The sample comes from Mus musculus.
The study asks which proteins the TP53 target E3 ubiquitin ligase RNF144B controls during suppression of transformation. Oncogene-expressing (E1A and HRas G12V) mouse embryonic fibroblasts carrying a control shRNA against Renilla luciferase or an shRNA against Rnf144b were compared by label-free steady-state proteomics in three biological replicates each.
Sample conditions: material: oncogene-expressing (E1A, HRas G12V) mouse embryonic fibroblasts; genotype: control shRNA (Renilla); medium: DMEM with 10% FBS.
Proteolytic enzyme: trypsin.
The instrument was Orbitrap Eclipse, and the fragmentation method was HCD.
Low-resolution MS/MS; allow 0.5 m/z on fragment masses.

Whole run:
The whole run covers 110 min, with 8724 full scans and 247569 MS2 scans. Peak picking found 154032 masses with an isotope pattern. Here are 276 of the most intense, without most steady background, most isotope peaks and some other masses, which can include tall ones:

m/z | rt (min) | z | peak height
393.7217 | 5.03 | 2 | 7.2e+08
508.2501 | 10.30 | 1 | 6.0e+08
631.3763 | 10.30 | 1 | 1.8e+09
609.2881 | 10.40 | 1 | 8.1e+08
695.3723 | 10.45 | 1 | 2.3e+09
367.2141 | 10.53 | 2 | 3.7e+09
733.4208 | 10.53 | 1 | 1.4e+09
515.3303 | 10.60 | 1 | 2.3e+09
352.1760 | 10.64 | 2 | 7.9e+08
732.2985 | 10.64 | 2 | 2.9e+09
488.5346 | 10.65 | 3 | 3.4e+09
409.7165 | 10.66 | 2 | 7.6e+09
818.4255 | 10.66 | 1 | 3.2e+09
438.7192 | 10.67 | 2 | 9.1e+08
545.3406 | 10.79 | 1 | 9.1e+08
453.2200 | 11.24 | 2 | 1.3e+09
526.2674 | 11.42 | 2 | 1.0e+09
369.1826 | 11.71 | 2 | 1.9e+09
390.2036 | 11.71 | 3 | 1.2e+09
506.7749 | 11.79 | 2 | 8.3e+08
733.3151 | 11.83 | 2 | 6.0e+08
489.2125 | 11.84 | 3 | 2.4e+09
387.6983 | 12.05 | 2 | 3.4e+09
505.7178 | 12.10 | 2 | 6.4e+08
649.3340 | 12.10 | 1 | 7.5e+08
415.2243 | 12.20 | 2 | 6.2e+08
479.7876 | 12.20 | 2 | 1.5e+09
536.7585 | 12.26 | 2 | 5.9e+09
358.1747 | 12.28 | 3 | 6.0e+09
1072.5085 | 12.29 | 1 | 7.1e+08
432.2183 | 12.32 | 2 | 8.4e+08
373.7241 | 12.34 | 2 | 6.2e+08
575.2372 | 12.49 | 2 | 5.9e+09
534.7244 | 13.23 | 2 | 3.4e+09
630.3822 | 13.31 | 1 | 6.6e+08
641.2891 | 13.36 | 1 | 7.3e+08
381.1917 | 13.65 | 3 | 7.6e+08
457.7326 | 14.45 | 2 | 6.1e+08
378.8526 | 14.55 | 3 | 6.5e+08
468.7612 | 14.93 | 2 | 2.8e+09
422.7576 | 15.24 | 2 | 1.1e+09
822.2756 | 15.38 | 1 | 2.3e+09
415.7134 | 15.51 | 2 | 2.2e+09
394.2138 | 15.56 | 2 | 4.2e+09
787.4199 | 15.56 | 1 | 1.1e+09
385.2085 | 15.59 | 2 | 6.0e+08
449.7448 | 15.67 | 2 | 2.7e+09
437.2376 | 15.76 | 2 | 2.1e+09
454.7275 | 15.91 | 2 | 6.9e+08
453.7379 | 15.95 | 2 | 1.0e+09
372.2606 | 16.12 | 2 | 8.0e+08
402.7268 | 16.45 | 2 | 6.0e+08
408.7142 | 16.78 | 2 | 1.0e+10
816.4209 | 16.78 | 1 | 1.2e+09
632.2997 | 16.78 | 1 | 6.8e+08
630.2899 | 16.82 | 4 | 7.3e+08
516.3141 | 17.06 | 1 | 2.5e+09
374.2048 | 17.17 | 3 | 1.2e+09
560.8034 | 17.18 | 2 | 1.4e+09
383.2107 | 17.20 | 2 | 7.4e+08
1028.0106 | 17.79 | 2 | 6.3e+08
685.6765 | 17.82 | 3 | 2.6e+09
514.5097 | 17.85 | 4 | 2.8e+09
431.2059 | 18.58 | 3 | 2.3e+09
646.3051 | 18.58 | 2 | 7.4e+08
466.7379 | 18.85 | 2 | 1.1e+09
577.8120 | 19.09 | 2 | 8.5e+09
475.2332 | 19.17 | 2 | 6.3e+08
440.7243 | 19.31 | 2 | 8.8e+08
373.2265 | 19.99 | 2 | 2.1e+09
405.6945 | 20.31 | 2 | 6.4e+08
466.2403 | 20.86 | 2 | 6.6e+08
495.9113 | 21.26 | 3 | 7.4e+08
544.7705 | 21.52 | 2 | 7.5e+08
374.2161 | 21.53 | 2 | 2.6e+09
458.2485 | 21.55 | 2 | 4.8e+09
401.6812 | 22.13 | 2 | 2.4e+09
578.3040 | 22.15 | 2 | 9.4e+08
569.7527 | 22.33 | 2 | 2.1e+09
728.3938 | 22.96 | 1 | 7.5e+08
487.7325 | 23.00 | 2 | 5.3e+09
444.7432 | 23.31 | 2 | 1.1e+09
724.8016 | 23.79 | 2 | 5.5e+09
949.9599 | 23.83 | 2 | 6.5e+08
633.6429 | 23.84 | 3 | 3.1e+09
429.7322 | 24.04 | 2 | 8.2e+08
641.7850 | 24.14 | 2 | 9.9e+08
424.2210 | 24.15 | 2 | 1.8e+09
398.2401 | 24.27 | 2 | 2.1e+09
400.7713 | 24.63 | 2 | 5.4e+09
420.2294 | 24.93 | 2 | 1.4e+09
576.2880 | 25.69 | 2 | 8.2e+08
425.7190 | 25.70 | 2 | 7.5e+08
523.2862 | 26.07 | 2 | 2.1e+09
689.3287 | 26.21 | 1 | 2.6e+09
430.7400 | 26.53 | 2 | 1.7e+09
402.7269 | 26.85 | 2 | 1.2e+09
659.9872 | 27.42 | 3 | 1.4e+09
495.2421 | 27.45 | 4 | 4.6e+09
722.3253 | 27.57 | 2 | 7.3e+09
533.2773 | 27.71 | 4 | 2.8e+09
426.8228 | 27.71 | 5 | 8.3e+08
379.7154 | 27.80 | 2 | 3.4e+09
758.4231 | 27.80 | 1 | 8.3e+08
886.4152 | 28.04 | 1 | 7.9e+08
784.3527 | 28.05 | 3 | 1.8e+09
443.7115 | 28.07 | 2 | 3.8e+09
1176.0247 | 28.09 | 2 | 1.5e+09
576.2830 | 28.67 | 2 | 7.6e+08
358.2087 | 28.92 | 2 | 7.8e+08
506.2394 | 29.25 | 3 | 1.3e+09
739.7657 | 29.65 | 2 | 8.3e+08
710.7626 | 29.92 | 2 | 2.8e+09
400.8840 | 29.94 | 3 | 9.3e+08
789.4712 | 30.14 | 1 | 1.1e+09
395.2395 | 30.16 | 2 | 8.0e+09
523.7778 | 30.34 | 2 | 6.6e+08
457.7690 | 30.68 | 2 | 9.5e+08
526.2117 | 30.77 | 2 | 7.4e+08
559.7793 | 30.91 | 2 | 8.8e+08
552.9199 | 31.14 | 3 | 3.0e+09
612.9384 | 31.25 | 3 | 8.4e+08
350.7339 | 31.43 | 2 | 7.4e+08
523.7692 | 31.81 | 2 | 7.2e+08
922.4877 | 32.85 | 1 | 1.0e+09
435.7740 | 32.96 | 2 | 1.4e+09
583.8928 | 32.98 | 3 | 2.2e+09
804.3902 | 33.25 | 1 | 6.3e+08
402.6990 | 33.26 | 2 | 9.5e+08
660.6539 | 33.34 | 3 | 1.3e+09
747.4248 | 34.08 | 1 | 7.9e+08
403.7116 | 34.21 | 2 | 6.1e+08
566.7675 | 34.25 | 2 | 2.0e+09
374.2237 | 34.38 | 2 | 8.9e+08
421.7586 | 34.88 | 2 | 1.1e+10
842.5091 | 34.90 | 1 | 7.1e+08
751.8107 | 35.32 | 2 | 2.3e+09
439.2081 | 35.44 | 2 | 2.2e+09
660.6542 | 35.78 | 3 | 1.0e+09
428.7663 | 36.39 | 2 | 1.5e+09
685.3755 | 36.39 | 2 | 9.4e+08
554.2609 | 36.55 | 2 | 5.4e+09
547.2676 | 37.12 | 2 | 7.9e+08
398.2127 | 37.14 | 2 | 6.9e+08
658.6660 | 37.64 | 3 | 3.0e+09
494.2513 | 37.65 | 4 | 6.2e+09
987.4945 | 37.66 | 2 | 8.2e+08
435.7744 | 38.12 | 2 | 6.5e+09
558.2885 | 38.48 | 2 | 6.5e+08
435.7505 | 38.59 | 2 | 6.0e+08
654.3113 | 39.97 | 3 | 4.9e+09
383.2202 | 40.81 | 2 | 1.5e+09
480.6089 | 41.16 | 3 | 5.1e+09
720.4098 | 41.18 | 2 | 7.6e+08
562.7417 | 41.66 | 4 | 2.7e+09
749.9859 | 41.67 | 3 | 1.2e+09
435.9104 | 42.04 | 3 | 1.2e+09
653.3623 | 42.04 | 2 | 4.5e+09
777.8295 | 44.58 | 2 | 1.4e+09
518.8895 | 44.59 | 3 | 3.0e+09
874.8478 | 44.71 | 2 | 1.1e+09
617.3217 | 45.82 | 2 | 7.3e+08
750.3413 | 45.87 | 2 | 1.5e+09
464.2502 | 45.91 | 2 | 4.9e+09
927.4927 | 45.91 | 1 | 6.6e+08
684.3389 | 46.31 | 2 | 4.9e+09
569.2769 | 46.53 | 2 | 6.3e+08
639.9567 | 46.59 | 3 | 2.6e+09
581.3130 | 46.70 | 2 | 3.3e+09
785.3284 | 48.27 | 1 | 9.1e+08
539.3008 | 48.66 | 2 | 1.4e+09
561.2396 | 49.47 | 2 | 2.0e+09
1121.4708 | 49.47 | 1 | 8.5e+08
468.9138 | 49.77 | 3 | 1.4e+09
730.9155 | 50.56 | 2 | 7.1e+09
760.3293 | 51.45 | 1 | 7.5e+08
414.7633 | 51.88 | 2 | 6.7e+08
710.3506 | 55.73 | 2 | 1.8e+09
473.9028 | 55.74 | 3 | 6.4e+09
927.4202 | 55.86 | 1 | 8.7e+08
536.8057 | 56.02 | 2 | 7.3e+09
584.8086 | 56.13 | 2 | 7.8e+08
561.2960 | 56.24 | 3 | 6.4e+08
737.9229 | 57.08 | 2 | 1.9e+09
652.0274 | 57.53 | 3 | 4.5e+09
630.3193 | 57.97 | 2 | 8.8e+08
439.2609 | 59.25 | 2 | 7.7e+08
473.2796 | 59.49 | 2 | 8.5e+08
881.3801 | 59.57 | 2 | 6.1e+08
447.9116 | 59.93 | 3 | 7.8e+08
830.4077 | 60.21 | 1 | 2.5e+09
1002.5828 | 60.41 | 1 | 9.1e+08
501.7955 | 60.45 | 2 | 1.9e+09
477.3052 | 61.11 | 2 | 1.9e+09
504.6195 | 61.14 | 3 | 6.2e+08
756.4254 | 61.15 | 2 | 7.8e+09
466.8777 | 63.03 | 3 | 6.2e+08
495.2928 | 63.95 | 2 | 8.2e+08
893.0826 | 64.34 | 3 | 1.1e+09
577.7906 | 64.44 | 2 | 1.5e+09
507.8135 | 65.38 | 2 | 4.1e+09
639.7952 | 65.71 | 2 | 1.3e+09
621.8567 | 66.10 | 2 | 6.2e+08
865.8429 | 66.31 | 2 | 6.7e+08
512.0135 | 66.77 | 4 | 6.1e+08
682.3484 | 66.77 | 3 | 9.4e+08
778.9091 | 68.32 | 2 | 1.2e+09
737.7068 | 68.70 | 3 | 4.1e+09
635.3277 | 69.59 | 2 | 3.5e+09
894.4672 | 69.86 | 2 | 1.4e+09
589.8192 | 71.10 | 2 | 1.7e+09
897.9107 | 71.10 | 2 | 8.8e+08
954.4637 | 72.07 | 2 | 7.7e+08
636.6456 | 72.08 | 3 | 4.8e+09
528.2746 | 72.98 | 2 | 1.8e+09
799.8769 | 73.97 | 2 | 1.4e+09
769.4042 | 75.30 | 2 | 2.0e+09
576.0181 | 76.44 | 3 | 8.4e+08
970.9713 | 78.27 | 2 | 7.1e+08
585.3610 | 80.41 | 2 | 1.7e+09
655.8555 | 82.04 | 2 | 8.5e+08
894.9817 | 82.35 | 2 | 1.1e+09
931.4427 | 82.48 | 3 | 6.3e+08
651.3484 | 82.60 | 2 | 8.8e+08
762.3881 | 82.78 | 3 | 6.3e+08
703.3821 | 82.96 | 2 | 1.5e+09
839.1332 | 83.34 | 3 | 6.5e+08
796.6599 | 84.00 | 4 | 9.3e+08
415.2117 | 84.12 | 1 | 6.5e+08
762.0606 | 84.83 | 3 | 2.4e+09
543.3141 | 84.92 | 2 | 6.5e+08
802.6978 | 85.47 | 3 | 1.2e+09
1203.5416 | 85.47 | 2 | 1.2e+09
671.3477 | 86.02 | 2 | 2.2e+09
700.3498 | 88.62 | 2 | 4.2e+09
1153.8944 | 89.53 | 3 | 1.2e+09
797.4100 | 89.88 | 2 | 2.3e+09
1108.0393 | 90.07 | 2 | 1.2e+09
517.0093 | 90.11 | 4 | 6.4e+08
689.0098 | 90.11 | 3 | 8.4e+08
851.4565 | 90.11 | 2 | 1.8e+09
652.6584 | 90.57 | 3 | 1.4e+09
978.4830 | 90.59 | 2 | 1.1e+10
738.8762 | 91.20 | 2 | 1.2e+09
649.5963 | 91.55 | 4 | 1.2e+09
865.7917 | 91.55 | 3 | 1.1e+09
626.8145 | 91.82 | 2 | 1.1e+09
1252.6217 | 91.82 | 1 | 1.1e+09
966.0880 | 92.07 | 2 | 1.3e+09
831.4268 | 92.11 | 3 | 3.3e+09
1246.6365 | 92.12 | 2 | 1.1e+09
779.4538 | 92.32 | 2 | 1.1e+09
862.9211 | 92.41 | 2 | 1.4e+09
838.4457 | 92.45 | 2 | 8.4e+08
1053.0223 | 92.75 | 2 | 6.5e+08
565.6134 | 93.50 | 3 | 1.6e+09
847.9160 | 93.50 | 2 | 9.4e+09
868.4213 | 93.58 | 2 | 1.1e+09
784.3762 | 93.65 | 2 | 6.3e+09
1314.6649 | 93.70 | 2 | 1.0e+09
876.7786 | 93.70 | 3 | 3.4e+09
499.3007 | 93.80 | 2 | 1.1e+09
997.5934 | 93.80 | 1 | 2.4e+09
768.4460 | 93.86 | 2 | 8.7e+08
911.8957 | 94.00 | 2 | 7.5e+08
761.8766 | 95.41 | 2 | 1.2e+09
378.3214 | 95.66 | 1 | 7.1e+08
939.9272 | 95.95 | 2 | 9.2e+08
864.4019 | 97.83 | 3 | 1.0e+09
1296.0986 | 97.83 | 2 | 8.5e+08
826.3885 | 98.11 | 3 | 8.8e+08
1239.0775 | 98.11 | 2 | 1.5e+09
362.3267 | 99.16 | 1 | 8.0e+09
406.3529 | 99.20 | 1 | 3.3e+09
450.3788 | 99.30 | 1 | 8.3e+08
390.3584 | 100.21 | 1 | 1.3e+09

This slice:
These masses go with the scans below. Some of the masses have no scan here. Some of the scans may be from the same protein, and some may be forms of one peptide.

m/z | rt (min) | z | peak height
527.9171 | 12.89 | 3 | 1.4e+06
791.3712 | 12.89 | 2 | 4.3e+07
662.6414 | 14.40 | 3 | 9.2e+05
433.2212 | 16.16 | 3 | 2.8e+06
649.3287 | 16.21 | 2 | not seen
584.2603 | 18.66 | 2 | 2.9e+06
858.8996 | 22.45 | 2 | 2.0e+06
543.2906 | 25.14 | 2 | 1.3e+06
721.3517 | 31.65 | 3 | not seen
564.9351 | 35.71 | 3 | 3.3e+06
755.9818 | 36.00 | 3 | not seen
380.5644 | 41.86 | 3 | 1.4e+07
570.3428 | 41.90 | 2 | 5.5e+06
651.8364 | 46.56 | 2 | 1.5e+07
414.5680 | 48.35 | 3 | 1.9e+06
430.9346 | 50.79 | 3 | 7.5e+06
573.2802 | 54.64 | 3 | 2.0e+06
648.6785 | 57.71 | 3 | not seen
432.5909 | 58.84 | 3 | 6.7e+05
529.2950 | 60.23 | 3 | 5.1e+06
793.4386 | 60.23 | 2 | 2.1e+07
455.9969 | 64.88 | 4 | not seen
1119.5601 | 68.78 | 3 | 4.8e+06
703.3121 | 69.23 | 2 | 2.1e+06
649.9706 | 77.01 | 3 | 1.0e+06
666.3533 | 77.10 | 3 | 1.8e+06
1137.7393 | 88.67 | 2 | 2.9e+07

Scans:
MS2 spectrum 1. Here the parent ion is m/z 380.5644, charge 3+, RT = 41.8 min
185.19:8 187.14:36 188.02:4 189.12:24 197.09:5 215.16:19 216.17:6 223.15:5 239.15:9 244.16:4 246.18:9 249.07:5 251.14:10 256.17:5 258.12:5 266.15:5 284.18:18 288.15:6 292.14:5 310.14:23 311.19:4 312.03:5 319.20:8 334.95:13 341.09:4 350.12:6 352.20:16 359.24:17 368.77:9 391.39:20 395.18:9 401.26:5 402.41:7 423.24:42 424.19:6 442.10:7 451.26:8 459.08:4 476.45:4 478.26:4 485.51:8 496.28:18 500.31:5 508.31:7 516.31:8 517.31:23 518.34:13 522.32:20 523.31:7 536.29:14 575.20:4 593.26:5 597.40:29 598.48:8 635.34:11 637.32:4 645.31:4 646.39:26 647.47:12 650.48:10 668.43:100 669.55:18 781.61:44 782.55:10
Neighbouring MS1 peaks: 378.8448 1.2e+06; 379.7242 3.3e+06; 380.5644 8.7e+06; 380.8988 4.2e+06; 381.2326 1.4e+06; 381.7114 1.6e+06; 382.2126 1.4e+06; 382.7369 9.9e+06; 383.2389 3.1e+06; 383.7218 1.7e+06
Annotation: 668.43 (y6); 781.61 (y7); 597.40 (y5); 391.39 (y7^2 or b8^2); 496.28 (y4); 669.55 (y6 iso1); 359.24 (y3 or b4); 334.95 (y6^2); 782.55 (y7 iso1); 246.18 (y2); 485.51 (y9^2); 598.48 (y5 iso1); 258.12 (b3)
Candidate: GLSTIATHLVK
Estimated probability: 99%
Protein: Eukaryotic translation elongation factor 1 epsilon-1 (Eef1e1, Q9D1M4)

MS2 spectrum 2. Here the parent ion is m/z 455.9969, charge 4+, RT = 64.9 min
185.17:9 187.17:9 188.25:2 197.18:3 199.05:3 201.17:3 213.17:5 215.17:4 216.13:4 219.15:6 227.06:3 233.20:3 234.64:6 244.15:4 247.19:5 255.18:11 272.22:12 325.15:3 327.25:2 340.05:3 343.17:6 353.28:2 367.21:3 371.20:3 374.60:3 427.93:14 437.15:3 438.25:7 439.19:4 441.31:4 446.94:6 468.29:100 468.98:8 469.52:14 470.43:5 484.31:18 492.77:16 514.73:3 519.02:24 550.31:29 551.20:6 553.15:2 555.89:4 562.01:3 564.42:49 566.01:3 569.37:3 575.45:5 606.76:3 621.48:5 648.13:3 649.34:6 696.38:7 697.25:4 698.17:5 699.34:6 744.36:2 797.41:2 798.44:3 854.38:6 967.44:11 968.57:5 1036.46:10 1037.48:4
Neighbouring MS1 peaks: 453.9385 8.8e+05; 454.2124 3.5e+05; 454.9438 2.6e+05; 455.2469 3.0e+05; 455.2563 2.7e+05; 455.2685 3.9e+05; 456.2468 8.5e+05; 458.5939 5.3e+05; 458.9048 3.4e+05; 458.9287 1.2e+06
Annotation: 468.29 (y4); 564.42 (b9^2); 484.31 (y8^2 or b8^2); 427.93 (y7^2 or b7^2); 272.22 (y2); 967.44 (b8); 255.18 (y2-NH3); 234.64 (y4^2); 219.15 (a2); 247.19 (b2); 968.57 (b8 iso1); 371.20 (y3)
Candidate: VFFHHGELC[Carbamidomethyl]IIPVPR
Estimated probability: 99%
Protein: Protein ecdysoneless homolog (Ecd, Q9CS74)

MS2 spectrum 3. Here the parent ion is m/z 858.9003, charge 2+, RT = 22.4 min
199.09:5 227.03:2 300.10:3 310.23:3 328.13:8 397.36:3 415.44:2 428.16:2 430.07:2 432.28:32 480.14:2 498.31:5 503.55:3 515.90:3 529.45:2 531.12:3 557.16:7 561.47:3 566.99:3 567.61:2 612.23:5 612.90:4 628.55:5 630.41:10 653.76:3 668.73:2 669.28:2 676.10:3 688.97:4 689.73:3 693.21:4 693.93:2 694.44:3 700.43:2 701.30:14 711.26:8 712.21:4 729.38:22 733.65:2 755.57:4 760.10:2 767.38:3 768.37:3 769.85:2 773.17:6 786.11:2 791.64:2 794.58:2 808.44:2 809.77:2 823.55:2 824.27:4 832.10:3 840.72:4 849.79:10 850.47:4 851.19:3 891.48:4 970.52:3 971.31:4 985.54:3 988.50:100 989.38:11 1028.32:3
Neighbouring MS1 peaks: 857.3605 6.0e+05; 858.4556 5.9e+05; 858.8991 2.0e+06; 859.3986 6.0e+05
Annotation: 988.50 (y9); 432.28 (y4); 729.38 (b7); 701.30 (a7); 989.38 (y9 iso1); 630.41 (b6); 849.79 (precursor-H2O^2); 711.26 (b7-H2O); 328.13 (b3); 498.31 (b5-H2O); 199.09 (b2); 612.23 (b6-H2O); 712.21 (b7-H2O iso1); 891.48 (y8); 561.47 (y5); 970.52 (y9-H2O); 300.10 (a3); 310.23 (b3-H2O)
Candidate: TPESTNVPSDQEPTSK
Estimated probability: 99%
Protein: Pericentriolar material 1 protein (Pcm1, Q9R0L6)

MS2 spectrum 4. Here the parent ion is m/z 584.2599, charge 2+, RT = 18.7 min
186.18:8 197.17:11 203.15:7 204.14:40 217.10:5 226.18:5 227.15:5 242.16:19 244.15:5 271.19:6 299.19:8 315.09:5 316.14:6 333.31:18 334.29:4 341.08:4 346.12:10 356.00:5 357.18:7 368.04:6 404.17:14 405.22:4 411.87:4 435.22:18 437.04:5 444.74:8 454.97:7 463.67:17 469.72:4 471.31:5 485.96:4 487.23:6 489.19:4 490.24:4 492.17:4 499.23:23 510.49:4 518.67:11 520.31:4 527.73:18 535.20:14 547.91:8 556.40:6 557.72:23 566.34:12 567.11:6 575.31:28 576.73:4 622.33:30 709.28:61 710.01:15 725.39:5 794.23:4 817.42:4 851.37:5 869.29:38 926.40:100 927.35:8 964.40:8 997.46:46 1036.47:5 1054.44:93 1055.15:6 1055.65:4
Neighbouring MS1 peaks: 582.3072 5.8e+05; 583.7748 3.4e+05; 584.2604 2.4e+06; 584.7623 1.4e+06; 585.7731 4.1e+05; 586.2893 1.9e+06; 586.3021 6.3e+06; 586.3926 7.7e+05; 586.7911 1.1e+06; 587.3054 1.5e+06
Annotation: 926.40 (y9); 1054.44 (y11); 709.28 (y7); 997.46 (y10); 204.14 (y2); 869.29 (y8); 622.33 (y6); 575.31 (precursor-H2O^2); 499.23 (y10^2); 242.16 (b3); 435.22 (y8^2); 527.73 (y11^2); 333.31 (y3); 463.67 (y9^2); 404.17 (y4); 535.20 (y5); 346.12 (y7-H2O^2); 299.19 (b4); 964.40 (b10); 186.18 (y2-H2O); 927.35 (y9 iso1); 316.14 (y3-NH3); 271.19 (a4); 1036.47 (y11-H2O); 315.09 (y3-H2O); 851.37 (y8-H2O); 405.22 (y4 iso1); 817.42 (b9-H2O)
Candidate: LGAGC[Carbamidomethyl]SSMAEGK
Estimated probability: 99%
Protein: Elongator complex protein 4 (Elp4, Q9ER73)

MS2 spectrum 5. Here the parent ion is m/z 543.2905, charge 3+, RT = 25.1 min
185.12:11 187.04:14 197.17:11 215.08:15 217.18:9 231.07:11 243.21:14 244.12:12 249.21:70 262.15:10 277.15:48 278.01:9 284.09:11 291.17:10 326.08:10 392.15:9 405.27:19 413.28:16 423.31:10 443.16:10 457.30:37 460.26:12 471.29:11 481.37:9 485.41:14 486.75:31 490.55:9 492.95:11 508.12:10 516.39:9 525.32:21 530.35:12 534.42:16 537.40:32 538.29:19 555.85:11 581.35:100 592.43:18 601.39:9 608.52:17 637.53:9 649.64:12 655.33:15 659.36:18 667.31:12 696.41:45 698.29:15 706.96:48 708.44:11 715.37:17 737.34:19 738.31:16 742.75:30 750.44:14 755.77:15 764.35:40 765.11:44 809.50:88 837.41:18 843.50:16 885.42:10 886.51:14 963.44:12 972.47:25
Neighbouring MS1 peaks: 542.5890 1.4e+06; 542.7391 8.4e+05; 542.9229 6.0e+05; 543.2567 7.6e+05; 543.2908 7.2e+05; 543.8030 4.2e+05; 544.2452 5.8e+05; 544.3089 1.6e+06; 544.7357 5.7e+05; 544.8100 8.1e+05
Annotation: 537.40 (precursor-H2O^3); 486.75 (y10^2); 972.47 (y10); 525.32 (b5-NH3); 659.36 (y7); 655.33 (b6); 698.29 (b14^2); 485.41 (y5); 471.29 (b4); 885.42 (y9)
Candidate: RVTNAISPESSPGVGR picked at isotope +1
Estimated probability: 55%
Could also be: another sequence or form, probability 45%
Protein: Pericentriolar material 1 protein (Pcm1, Q9R0L6), if the peptide is right

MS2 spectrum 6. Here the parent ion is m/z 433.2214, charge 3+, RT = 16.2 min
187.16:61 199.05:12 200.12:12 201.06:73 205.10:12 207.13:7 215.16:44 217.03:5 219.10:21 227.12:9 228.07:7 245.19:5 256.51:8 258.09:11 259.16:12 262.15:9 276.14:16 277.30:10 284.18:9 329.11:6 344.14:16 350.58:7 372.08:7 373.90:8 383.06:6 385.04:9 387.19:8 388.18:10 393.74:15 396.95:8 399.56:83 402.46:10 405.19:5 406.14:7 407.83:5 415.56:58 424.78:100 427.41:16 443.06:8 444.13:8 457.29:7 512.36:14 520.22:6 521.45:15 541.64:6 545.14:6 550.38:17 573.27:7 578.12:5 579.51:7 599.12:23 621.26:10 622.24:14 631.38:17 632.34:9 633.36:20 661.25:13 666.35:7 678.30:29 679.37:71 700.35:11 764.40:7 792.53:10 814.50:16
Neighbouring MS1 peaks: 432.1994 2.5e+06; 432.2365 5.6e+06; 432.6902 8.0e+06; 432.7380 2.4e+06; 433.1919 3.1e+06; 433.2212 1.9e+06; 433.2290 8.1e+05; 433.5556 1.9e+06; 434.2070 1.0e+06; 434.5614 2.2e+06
Annotation: 399.56 (y3 or y11^3); 599.12 (y11^2); 550.38 (y10^2); 814.50 (y7); 427.41 (precursor-H2O^3); 512.36 (y4); 199.05 (b2); 700.35 (y6); 262.15 (y2); 385.04 (b4 or b8-H2O^2); 457.29 (y8^2); 407.83 (y7^2); 245.19 (y2-NH3)
Candidate: TPGEVNTSLHSR
Estimated probability: 99%
Protein: DNA excision repair protein ERCC-6-like (Ercc6l, Q8BHK9)

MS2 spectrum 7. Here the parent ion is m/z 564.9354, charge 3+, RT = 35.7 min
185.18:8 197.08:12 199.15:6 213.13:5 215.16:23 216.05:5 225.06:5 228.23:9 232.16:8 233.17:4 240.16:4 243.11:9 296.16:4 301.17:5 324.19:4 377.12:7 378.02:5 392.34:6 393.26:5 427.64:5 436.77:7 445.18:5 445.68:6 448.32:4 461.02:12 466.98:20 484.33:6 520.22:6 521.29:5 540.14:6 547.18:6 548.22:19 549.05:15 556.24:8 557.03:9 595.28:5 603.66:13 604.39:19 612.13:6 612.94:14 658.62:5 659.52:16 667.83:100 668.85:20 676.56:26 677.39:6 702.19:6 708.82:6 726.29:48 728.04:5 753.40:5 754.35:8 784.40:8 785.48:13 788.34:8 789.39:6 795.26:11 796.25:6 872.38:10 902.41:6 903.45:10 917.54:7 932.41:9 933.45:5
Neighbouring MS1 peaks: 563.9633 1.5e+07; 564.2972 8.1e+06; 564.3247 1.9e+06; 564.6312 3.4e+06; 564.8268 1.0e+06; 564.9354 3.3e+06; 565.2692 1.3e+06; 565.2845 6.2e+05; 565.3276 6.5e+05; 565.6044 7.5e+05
Annotation: 726.29 (y11^2); 676.56 (y10^2); 215.16 (a2 or y2-NH3); 466.98 (y7^2); 548.22 (y8^2); 795.26 (y6); 932.41 (y7); 243.11 (b2); 232.16 (y2); 796.25 (y6 iso1); 520.22 (y4); 933.45 (y7 iso1); 324.19 (b3-H2O)
Candidate: ELVQQYHQFQC[Carbamidomethyl]GR
Estimated probability: 99%
Protein: BRISC and BRCA1-A complex member 2 (Babam2, Q8K3W0)

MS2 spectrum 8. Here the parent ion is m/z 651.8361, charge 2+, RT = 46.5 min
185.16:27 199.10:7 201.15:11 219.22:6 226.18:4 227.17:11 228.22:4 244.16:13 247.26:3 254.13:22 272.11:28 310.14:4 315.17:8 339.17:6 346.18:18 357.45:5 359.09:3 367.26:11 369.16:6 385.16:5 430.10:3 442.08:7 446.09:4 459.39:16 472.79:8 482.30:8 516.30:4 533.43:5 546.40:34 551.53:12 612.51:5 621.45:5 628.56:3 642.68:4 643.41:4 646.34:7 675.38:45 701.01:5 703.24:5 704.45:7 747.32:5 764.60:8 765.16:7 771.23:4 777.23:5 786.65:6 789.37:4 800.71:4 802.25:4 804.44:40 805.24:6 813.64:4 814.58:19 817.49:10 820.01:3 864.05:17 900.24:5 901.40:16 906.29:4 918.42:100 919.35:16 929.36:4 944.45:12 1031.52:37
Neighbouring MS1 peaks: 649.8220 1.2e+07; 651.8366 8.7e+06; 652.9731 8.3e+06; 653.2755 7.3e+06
Annotation: none
Candidate: no reliable match

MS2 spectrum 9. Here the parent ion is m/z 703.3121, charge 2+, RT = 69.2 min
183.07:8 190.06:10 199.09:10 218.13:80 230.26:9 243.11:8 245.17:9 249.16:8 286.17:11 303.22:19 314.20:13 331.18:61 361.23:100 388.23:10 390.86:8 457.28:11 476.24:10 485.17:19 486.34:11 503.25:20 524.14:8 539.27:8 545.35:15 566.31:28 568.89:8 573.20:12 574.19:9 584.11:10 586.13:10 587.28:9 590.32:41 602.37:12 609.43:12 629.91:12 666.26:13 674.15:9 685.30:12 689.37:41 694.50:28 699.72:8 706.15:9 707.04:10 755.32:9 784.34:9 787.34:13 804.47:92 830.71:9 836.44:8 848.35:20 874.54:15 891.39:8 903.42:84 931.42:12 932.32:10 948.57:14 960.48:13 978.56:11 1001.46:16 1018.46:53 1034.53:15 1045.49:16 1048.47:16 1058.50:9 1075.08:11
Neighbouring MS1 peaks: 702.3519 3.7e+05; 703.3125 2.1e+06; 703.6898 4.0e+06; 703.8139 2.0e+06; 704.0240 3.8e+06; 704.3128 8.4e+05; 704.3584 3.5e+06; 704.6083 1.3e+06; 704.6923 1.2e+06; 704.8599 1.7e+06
Annotation: 361.23 (y2); 804.47 (y6); 903.42 (y7); 218.13 (b2); 331.18 (b3); 1018.46 (y8); 689.37 (y5); 590.32 (y4); 694.50 (precursor-H2O^2); 503.25 (b5); 303.22 (a3); 485.17 (b5-H2O); 1001.46 (y8-NH3); 1045.49 (b10); 787.34 (y6-NH3); 602.37 (b6); 190.06 (a2); 388.23 (b4); 476.24 (y3); 1058.50 (y9-NH3)
Candidate: C[Carbamidomethyl]GLGDVDVNDWR
Estimated probability: 99%
Protein: E3 ubiquitin-protein ligase NEDD4 (Nedd4, P46935) (or a close relative)

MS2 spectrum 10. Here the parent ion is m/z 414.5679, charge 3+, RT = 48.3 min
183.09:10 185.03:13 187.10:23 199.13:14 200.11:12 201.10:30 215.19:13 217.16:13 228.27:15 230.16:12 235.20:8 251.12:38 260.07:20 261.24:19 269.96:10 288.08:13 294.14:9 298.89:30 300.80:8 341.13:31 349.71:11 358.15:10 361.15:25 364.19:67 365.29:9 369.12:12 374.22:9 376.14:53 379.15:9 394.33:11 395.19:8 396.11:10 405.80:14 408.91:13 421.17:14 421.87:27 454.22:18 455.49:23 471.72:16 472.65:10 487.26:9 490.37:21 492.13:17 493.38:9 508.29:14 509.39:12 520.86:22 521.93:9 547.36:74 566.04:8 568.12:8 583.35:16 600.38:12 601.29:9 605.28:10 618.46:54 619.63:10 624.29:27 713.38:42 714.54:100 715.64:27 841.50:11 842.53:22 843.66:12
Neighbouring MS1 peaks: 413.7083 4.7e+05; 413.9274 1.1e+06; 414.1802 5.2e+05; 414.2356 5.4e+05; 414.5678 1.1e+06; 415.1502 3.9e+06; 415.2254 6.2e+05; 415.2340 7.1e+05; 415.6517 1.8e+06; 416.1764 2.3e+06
Annotation: 547.36 (y5); 364.19 (b3); 618.46 (y6); 251.12 (b2); 624.29 (b5); 361.15 (y3); 490.37 (y4); 260.07 (y2); 619.63 (y6 iso1); 365.29 (b3 iso1)
Candidate: LHIPYAGETLK
Estimated probability: 90%
Protein: BRISC and BRCA1-A complex member 2 (Babam2, Q8K3W0)

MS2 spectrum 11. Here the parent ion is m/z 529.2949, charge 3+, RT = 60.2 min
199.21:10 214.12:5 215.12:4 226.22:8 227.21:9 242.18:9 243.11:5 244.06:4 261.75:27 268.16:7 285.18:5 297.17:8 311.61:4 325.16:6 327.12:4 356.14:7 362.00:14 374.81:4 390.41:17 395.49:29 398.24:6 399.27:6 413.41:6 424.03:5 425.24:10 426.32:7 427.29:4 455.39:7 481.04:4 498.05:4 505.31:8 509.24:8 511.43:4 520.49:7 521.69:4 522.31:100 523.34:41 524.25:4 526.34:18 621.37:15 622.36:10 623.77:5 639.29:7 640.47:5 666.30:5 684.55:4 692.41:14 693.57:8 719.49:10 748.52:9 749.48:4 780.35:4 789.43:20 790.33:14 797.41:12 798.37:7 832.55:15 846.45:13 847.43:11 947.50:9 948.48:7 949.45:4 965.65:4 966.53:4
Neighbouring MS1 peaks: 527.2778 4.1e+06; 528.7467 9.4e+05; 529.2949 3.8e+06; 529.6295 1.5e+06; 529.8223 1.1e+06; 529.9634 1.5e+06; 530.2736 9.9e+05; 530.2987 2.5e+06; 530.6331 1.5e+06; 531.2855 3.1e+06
Annotation: 522.31 (y4); 523.34 (y4 iso1); 395.49 (y7^2); 261.75 (y4^2); 789.43 (y7); 526.34 (b5); 390.41 (b8-H2O^2); 621.37 (y5); 362.00 (b7-H2O^2); 692.41 (y6); 846.45 (y8); 797.41 (b8); 425.24 (y3); 947.50 (y9); 242.18 (b2); 693.57 (y6 iso1); 356.14 (b3); 798.37 (b8 iso1); 948.48 (y9 iso1); 455.39 (b4); 214.12 (a2); 965.65 (b10)
Candidate: LQNVAITGPAVPYSR
Estimated probability: 99%
Protein: E3 ubiquitin-protein ligase NEDD4 (Nedd4, P46935)

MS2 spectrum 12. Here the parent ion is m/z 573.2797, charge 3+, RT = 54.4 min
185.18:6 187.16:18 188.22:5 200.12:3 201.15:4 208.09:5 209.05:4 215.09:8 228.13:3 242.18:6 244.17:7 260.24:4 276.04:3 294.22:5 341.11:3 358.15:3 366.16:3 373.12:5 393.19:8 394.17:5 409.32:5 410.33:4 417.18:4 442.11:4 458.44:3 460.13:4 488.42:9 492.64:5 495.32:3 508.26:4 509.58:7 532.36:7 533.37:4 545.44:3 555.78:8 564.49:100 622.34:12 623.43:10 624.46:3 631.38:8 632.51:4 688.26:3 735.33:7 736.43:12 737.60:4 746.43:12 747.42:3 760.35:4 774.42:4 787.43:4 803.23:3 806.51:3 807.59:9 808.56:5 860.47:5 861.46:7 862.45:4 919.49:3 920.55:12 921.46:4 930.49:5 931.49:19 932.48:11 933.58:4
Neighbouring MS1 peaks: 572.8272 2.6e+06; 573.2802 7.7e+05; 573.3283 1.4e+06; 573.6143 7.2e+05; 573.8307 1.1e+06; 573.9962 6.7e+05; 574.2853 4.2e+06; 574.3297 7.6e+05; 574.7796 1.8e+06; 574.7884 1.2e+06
Annotation: 631.38 (y5); 861.46 (y7); 532.36 (y4); 242.18 (b3); 185.18 (b2); 760.35 (y6); 862.45 (y7 iso1); 632.51 (y5 iso1); 417.18 (y3)
Candidate: ALGSEGEAAATEVDLER
Estimated probability: 90%
Protein: STE20-like serine/threonine-protein kinase (Slk, O54988)

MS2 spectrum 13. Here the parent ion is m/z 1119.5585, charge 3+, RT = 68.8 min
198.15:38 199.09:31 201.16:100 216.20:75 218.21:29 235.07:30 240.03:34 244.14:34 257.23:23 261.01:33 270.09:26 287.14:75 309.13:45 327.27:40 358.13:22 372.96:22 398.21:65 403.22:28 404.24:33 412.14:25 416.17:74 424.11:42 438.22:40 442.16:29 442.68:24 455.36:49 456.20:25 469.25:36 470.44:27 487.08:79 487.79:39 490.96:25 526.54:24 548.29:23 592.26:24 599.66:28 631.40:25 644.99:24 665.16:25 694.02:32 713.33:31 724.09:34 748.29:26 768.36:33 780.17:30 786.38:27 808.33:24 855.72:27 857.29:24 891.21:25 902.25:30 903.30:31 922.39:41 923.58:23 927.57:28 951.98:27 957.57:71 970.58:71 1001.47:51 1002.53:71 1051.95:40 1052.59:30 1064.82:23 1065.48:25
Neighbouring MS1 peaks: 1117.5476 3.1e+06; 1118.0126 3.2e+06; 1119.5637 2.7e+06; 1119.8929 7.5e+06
Annotation: 201.16 (b2); 487.08 (b5); 416.17 (b4); 957.57 (y27^3); 922.39 (y8); 1051.95 (y19^2); 261.01 (y2); 270.09 (b3-H2O); 592.26 (y5); 808.33 (y7); 923.58 (y8 iso1)
Candidate: AESQAPAASQPSEPHPVLIPSININSETTENK
Estimated probability: 90%
Protein: STE20-like serine/threonine-protein kinase (Slk, O54988)

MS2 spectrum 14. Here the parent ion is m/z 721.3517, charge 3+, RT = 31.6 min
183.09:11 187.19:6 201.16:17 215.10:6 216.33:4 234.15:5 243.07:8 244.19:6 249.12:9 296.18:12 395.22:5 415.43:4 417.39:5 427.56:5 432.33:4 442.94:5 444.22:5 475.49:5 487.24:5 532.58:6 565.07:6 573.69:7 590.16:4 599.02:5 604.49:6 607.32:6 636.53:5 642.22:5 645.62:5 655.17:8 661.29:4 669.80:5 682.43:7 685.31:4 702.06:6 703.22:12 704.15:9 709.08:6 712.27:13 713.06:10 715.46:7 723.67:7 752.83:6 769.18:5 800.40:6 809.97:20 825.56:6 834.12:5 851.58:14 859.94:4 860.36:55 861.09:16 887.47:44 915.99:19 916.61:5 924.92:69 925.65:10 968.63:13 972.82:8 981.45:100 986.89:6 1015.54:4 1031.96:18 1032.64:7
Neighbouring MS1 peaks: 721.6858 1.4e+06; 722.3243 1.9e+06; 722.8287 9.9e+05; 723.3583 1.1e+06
Annotation: 981.45 (y16^2); 924.92 (y15^2); 860.36 (y14^2); 887.47 (y7); 809.97 (y13^2); 915.99 (y15-H2O^2); 1031.96 (y17^2); 201.16 (b2); 851.58 (y14-H2O^2); 296.18 (b3-H2O); 183.09 (b2-H2O); 243.07 (y2-H2O); 752.83 (y12^2); 417.39 (y3); 661.29 (y5); 1015.54 (y8)
Candidate: VTLETNTDC[Carbamidomethyl]LKPEEDRNK
Estimated probability: 99%
Protein: STE20-like serine/threonine-protein kinase (Slk, O54988)

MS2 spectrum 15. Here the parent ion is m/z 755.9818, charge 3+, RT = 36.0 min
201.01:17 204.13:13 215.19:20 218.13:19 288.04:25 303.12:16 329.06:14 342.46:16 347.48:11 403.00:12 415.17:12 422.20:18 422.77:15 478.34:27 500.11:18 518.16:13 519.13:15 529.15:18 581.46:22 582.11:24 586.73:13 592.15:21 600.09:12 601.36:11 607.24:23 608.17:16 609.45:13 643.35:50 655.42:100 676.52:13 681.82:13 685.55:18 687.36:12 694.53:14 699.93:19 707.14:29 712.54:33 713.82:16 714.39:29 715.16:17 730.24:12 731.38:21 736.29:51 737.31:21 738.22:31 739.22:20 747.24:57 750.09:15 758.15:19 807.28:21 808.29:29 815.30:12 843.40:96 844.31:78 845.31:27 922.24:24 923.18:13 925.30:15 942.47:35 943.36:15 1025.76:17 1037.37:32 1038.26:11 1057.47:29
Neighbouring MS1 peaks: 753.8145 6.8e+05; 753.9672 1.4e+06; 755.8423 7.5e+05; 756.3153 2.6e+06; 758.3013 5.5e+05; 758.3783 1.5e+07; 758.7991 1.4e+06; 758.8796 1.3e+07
Annotation: 843.40 (b7); 736.29 (y6); 643.35 (b5); 942.47 (b8); 712.54 (y13^2); 1037.37 (y9); 714.39 (b6); 1057.47 (b9); 478.34 (y4); 922.24 (y8); 607.24 (y5); 737.31 (y6 iso1); 807.28 (y7); 215.19 (a2); 218.13 (y2); 422.20 (b7^2); 943.36 (b8 iso1); 750.09 (precursor-H2O^3); 923.18 (y8 iso1); 730.24 (b13^2); 1038.26 (y9 iso1)
Candidate: LEREN[Deamidated]AEVDGDDDAEEMEAK
Estimated probability: 90%
Protein: Eukaryotic translation initiation factor 2 subunit 1 (Eif2s1, Q6ZWX6)

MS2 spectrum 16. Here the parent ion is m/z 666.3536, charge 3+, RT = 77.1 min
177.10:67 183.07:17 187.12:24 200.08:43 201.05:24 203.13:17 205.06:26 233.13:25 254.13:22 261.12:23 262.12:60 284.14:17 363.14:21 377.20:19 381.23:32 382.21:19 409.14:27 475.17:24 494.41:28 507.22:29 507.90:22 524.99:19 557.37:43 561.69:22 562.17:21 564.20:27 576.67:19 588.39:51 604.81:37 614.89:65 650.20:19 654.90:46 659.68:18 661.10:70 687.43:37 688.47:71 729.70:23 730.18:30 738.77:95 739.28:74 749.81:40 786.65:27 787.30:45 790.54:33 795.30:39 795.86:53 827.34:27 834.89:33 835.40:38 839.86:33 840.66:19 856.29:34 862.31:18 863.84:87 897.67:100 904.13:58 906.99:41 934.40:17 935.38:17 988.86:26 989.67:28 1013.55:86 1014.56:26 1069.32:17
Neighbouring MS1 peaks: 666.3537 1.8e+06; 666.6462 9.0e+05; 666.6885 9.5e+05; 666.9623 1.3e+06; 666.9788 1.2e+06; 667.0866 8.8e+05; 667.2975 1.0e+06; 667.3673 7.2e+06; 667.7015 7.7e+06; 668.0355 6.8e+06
Annotation: 863.84 (y15^2); 588.39 (y4); 835.40 (y14^2); 687.43 (y5); 786.65 (y13^2 or y6); 475.17 (y3); 729.70 (y12^2); 254.13 (b3-H2O); 524.99 (y13^3)
Candidate: ASLGPNLDLQDSVVLYHR
Estimated probability: 99%
Protein: DNA excision repair protein ERCC-6-like (Ercc6l, Q8BHK9)

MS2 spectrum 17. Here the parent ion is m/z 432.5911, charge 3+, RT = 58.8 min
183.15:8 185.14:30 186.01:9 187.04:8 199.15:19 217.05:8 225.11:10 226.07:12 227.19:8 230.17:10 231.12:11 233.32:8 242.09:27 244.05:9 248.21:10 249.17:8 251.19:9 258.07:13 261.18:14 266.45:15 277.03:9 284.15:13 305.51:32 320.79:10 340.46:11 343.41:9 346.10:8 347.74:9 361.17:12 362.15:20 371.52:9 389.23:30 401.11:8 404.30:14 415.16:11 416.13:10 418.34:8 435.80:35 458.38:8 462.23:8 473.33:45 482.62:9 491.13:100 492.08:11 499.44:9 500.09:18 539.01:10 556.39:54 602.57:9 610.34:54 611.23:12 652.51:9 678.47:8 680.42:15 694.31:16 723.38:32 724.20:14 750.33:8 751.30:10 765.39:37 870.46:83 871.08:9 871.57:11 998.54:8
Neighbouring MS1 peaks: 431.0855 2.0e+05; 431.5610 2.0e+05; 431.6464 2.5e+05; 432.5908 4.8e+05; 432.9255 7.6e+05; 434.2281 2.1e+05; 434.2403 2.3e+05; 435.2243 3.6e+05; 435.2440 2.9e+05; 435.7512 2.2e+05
Annotation: 870.46 (y7); 610.34 (y5); 556.39 (y9^2); 473.33 (y4); 435.80 (y7^2); 305.51 (y5^2); 723.38 (y6); 185.14 (b2); 362.15 (y6^2); 500.09 (y8^2); 724.20 (y6 iso1); 611.23 (y5 iso1); 371.52 (y9^3); 998.54 (y8)
Candidate: AIIQFLHGQLR
Estimated probability: 99%
Protein: Small glutamine-rich tetratricopeptide repeat-containing protein alpha (Sgta, Q8BJU0)

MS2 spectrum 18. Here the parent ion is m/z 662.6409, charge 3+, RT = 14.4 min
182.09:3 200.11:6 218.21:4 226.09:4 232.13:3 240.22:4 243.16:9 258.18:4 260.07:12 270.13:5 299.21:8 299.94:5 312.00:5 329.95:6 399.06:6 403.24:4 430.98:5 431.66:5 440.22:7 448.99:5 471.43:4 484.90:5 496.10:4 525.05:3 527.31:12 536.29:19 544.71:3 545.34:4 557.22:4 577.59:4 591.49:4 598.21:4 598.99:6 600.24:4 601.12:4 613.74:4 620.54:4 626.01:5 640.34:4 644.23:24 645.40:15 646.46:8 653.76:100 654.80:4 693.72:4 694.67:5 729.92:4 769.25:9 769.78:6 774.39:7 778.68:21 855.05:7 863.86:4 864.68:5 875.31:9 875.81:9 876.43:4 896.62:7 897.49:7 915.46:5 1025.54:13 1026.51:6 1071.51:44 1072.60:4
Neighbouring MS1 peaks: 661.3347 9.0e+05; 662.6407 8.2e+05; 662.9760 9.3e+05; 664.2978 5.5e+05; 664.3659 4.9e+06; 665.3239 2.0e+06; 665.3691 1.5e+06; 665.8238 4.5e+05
Annotation: 1071.51 (y10); 644.23 (y12^2); 778.68 (y15^2); 536.29 (y10^2); 260.07 (b2); 527.31 (y10-H2O^2); 769.25 (b8-H2O or y15-H2O^2); 875.31 (y8); 774.39 (y7); 915.46 (b9); 729.92 (y14^2); 1072.60 (y10 iso1); 863.86 (y17^2); 232.13 (a2)
Candidate: VC[Carbamidomethyl]GNPATSQPVTSSNHSSR
Estimated probability: 99%
Protein: E3 ubiquitin-protein ligase NEDD4 (Nedd4, P46935)

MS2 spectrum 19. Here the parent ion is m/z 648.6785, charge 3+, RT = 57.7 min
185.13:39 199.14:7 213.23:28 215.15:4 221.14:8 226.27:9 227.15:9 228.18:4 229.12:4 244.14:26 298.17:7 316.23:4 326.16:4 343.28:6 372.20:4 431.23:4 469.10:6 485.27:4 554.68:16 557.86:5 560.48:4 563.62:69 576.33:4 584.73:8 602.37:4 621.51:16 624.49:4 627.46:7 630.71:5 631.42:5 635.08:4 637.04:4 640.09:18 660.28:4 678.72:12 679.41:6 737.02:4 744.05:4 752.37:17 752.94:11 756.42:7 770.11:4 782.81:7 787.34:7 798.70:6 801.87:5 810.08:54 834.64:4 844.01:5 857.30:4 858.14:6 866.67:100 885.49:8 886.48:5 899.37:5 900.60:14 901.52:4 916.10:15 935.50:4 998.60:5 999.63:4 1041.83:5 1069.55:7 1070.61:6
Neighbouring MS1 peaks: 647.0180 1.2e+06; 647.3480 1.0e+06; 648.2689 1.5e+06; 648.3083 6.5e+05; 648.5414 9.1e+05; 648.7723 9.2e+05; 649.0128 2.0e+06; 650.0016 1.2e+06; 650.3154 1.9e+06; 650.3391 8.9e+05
Annotation: 866.67 (y15^2); 810.08 (y14^2); 185.13 (a2); 213.23 (b2); 244.14 (y2); 752.37 (y13^2); 621.51 (y11^2); 916.10 (y16^2); 678.72 (y12^2); 227.15 (y2-NH3); 226.27 (y2-H2O); 885.49 (b8-H2O); 298.17 (a3); 886.48 (b8-H2O iso1); 372.20 (y3); 326.16 (b3)
Candidate: IVIDFDSINSRPSQKPQ
Estimated probability: 99%
Protein: Deoxycytidylate deaminase (Dctd, Q8K2D6)

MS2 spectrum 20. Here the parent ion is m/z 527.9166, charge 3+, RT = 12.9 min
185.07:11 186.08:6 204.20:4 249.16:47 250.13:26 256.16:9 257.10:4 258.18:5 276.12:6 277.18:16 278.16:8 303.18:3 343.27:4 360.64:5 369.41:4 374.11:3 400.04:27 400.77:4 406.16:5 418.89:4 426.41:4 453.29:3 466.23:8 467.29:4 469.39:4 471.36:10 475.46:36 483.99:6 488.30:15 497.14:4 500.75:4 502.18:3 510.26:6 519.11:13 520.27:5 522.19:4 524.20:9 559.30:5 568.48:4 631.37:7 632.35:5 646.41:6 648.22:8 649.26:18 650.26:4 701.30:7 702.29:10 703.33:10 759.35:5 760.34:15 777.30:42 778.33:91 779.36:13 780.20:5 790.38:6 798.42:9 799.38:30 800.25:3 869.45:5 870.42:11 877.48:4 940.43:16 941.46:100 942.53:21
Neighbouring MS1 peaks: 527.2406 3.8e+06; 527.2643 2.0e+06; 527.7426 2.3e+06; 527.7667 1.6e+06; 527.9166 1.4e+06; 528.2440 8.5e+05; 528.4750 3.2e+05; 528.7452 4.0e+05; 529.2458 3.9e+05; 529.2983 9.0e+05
Annotation: 488.30 (y6); 703.33 (y9); 471.36 (y6-NH3); 790.38 (y10); 646.41 (y8); 559.30 (y7); 204.20 (y2); 877.48 (y11); 303.18 (y3); 374.11 (y4)
Candidate: EGTGSTATSSGSAGGAVGK
Estimated probability: 90%
Protein: Eukaryotic translation initiation factor 3 subunit H (Eif3h, Q91WK2)

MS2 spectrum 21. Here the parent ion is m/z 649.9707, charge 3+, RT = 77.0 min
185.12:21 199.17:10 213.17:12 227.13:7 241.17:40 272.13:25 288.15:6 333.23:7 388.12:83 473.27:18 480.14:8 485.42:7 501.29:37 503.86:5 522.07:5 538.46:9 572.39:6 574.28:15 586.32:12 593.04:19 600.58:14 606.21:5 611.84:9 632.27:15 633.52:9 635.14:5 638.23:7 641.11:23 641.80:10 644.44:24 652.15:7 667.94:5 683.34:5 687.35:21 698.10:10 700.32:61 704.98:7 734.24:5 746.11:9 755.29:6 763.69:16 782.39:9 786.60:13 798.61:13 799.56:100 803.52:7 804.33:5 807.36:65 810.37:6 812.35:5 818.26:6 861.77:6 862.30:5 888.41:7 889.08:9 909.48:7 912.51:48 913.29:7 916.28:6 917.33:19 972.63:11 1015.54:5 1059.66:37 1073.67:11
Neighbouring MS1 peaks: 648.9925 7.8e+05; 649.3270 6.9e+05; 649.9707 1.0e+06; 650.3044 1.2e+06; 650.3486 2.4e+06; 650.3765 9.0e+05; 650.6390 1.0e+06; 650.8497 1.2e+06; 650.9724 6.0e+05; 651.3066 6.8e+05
Annotation: 799.56 (b13-H2O^2); 807.36 (y12^2); 641.11 (y9^2); 593.04 (y13^3); 917.33 (y14^2); 763.69 (y11^2); 798.61 (y12-H2O^2); 641.80 (b11^2); 889.08 (y13^2); 480.14 (y3); 803.52 (y5); 333.23 (y2); 572.39 (y8^2); 1015.54 (y7)
Candidate: NGYSMN[Deamidated]HQVIHWFWK
Estimated probability: 50%
Could also be: N[Deamidated]GYSMNHQVIHWFWK, probability 40%
Protein: E3 ubiquitin-protein ligase NEDD4 (Nedd4, P46935)

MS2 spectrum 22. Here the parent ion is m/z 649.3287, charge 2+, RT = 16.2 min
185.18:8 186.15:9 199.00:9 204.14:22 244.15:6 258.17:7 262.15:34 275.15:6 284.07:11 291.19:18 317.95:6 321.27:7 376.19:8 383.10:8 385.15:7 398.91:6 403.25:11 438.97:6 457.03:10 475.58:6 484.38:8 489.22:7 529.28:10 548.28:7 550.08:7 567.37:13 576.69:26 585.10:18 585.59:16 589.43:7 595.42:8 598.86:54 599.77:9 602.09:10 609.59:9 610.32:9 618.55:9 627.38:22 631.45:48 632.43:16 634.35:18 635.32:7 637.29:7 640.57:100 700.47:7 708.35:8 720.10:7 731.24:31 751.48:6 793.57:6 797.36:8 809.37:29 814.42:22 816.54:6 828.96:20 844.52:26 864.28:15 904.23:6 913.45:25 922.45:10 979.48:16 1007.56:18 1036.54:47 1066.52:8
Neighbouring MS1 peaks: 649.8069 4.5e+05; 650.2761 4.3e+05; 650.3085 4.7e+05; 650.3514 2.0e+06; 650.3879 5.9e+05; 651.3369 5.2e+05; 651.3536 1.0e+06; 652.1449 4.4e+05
The same neutral mass as scan 6, at another charge and at about the same time. Shared peaks include scan 6's b2, y2, y6, y7 and y11^2.
Annotation: 640.57 (precursor-H2O^2); 598.86 (y11^2); 1036.54 (b10); 262.15 (y2); 913.45 (y8); 814.42 (y7); 199.00 (b2); 797.36 (y7-NH3); 484.38 (b5); 700.47 (y6); 385.15 (b4); 244.15 (y2-H2O)
Candidate: TPGEVNTSLHSR
Estimated probability: 99%
Protein: DNA excision repair protein ERCC-6-like (Ercc6l, Q8BHK9)

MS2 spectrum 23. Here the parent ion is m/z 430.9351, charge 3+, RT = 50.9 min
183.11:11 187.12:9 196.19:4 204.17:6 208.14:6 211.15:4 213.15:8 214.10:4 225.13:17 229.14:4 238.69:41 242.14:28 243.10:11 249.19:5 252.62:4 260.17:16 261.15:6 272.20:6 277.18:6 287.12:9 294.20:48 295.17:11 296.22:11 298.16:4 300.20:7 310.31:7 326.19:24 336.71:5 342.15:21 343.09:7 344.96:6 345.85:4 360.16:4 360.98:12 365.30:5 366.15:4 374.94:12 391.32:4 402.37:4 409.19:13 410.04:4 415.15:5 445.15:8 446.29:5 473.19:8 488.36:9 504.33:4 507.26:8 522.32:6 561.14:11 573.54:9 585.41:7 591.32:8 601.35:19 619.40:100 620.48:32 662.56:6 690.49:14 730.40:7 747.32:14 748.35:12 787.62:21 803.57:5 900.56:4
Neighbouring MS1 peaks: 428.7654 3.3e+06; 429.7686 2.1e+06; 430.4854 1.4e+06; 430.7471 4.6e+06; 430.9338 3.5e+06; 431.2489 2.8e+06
Annotation: 294.20 (b2); 242.14 (y2-H2O); 787.62 (y7); 601.35 (y5); 260.17 (y2); 690.49 (b6); 488.36 (y4); 591.32 (b5); 277.18 (b2-NH3); 803.57 (b7); 391.32 (b3); 504.33 (b4); 402.37 (b7^2); 900.56 (y8)
Candidate: RHPLSVLLDLK
Estimated probability: 99%
Protein: THO complex subunit 5 homolog (Thoc5, Q8BKT7)

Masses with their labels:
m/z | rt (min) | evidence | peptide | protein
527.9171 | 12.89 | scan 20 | EGTGSTATSSGSAGGAVGK | Eif3h
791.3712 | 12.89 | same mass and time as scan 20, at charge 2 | EGTGSTATSSGSAGGAVGK | Eif3h
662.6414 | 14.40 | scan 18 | VC[Carbamidomethyl]GNPATSQPVTSSNHSSR | Nedd4
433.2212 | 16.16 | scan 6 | TPGEVNTSLHSR | Ercc6l
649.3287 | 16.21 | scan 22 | TPGEVNTSLHSR | Ercc6l
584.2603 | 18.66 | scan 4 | LGAGC[Carbamidomethyl]SSMAEGK | Elp4
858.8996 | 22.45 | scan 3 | TPESTNVPSDQEPTSK | Pcm1
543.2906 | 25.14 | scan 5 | RVTNAISPESSPGVGR picked at isotope +1 (uncertain) | Pcm1, if the peptide is right
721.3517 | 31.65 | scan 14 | VTLETNTDC[Carbamidomethyl]LKPEEDRNK | Slk
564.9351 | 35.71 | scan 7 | ELVQQYHQFQC[Carbamidomethyl]GR | Babam2
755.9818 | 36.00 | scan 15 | LEREN[Deamidated]AEVDGDDDAEEMEAK | Eif2s1
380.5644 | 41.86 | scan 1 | GLSTIATHLVK | Eef1e1
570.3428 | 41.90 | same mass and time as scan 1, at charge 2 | GLSTIATHLVK | Eef1e1
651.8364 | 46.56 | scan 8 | no label | -
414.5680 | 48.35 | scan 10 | LHIPYAGETLK | Babam2
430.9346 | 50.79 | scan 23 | RHPLSVLLDLK | Thoc5
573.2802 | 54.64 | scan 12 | ALGSEGEAAATEVDLER | Slk
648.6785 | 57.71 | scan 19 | IVIDFDSINSRPSQKPQ | Dctd
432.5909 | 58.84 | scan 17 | AIIQFLHGQLR | Sgta
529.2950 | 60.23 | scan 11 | LQNVAITGPAVPYSR | Nedd4
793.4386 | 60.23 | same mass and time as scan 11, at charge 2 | LQNVAITGPAVPYSR | Nedd4
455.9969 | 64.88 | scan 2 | VFFHHGELC[Carbamidomethyl]IIPVPR | Ecd
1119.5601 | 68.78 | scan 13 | AESQAPAASQPSEPHPVLIPSININSETTENK | Slk
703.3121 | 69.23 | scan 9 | C[Carbamidomethyl]GLGDVDVNDWR | Nedd4 (or a close relative)
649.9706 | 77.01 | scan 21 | NGYSMN[Deamidated]HQVIHWFWK (site uncertain) | Nedd4
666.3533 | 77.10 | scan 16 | ASLGPNLDLQDSVVLYHR | Ercc6l
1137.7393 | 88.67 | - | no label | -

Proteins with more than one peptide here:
- Scans 6, 16 and 22: 2 peptides of DNA excision repair protein ERCC-6-like (Ercc6l, Q8BHK9). These scans cover residues 875-892 and 1073-1084 of its 1240 residues.
- Scans 7 and 10: 2 peptides of BRISC and BRCA1-A complex member 2 (Babam2, Q8K3W0). These scans cover residues 58-68 and 119-131 of its 383 residues.
- Scans 9, 11, 18 and 21: 4 peptides of E3 ubiquitin-protein ligase NEDD4 (Nedd4, P46935). These scans cover residues 364-382, 493-507, 765-776 and 783-797 of its 887 residues. 1 of the peptides could also come from a close relative.
- Scans 12, 13 and 14: 3 peptides of STE20-like serine/threonine-protein kinase (Slk, O54988). These scans cover residues 454-471, 663-679 and 690-721 of its 1233 residues.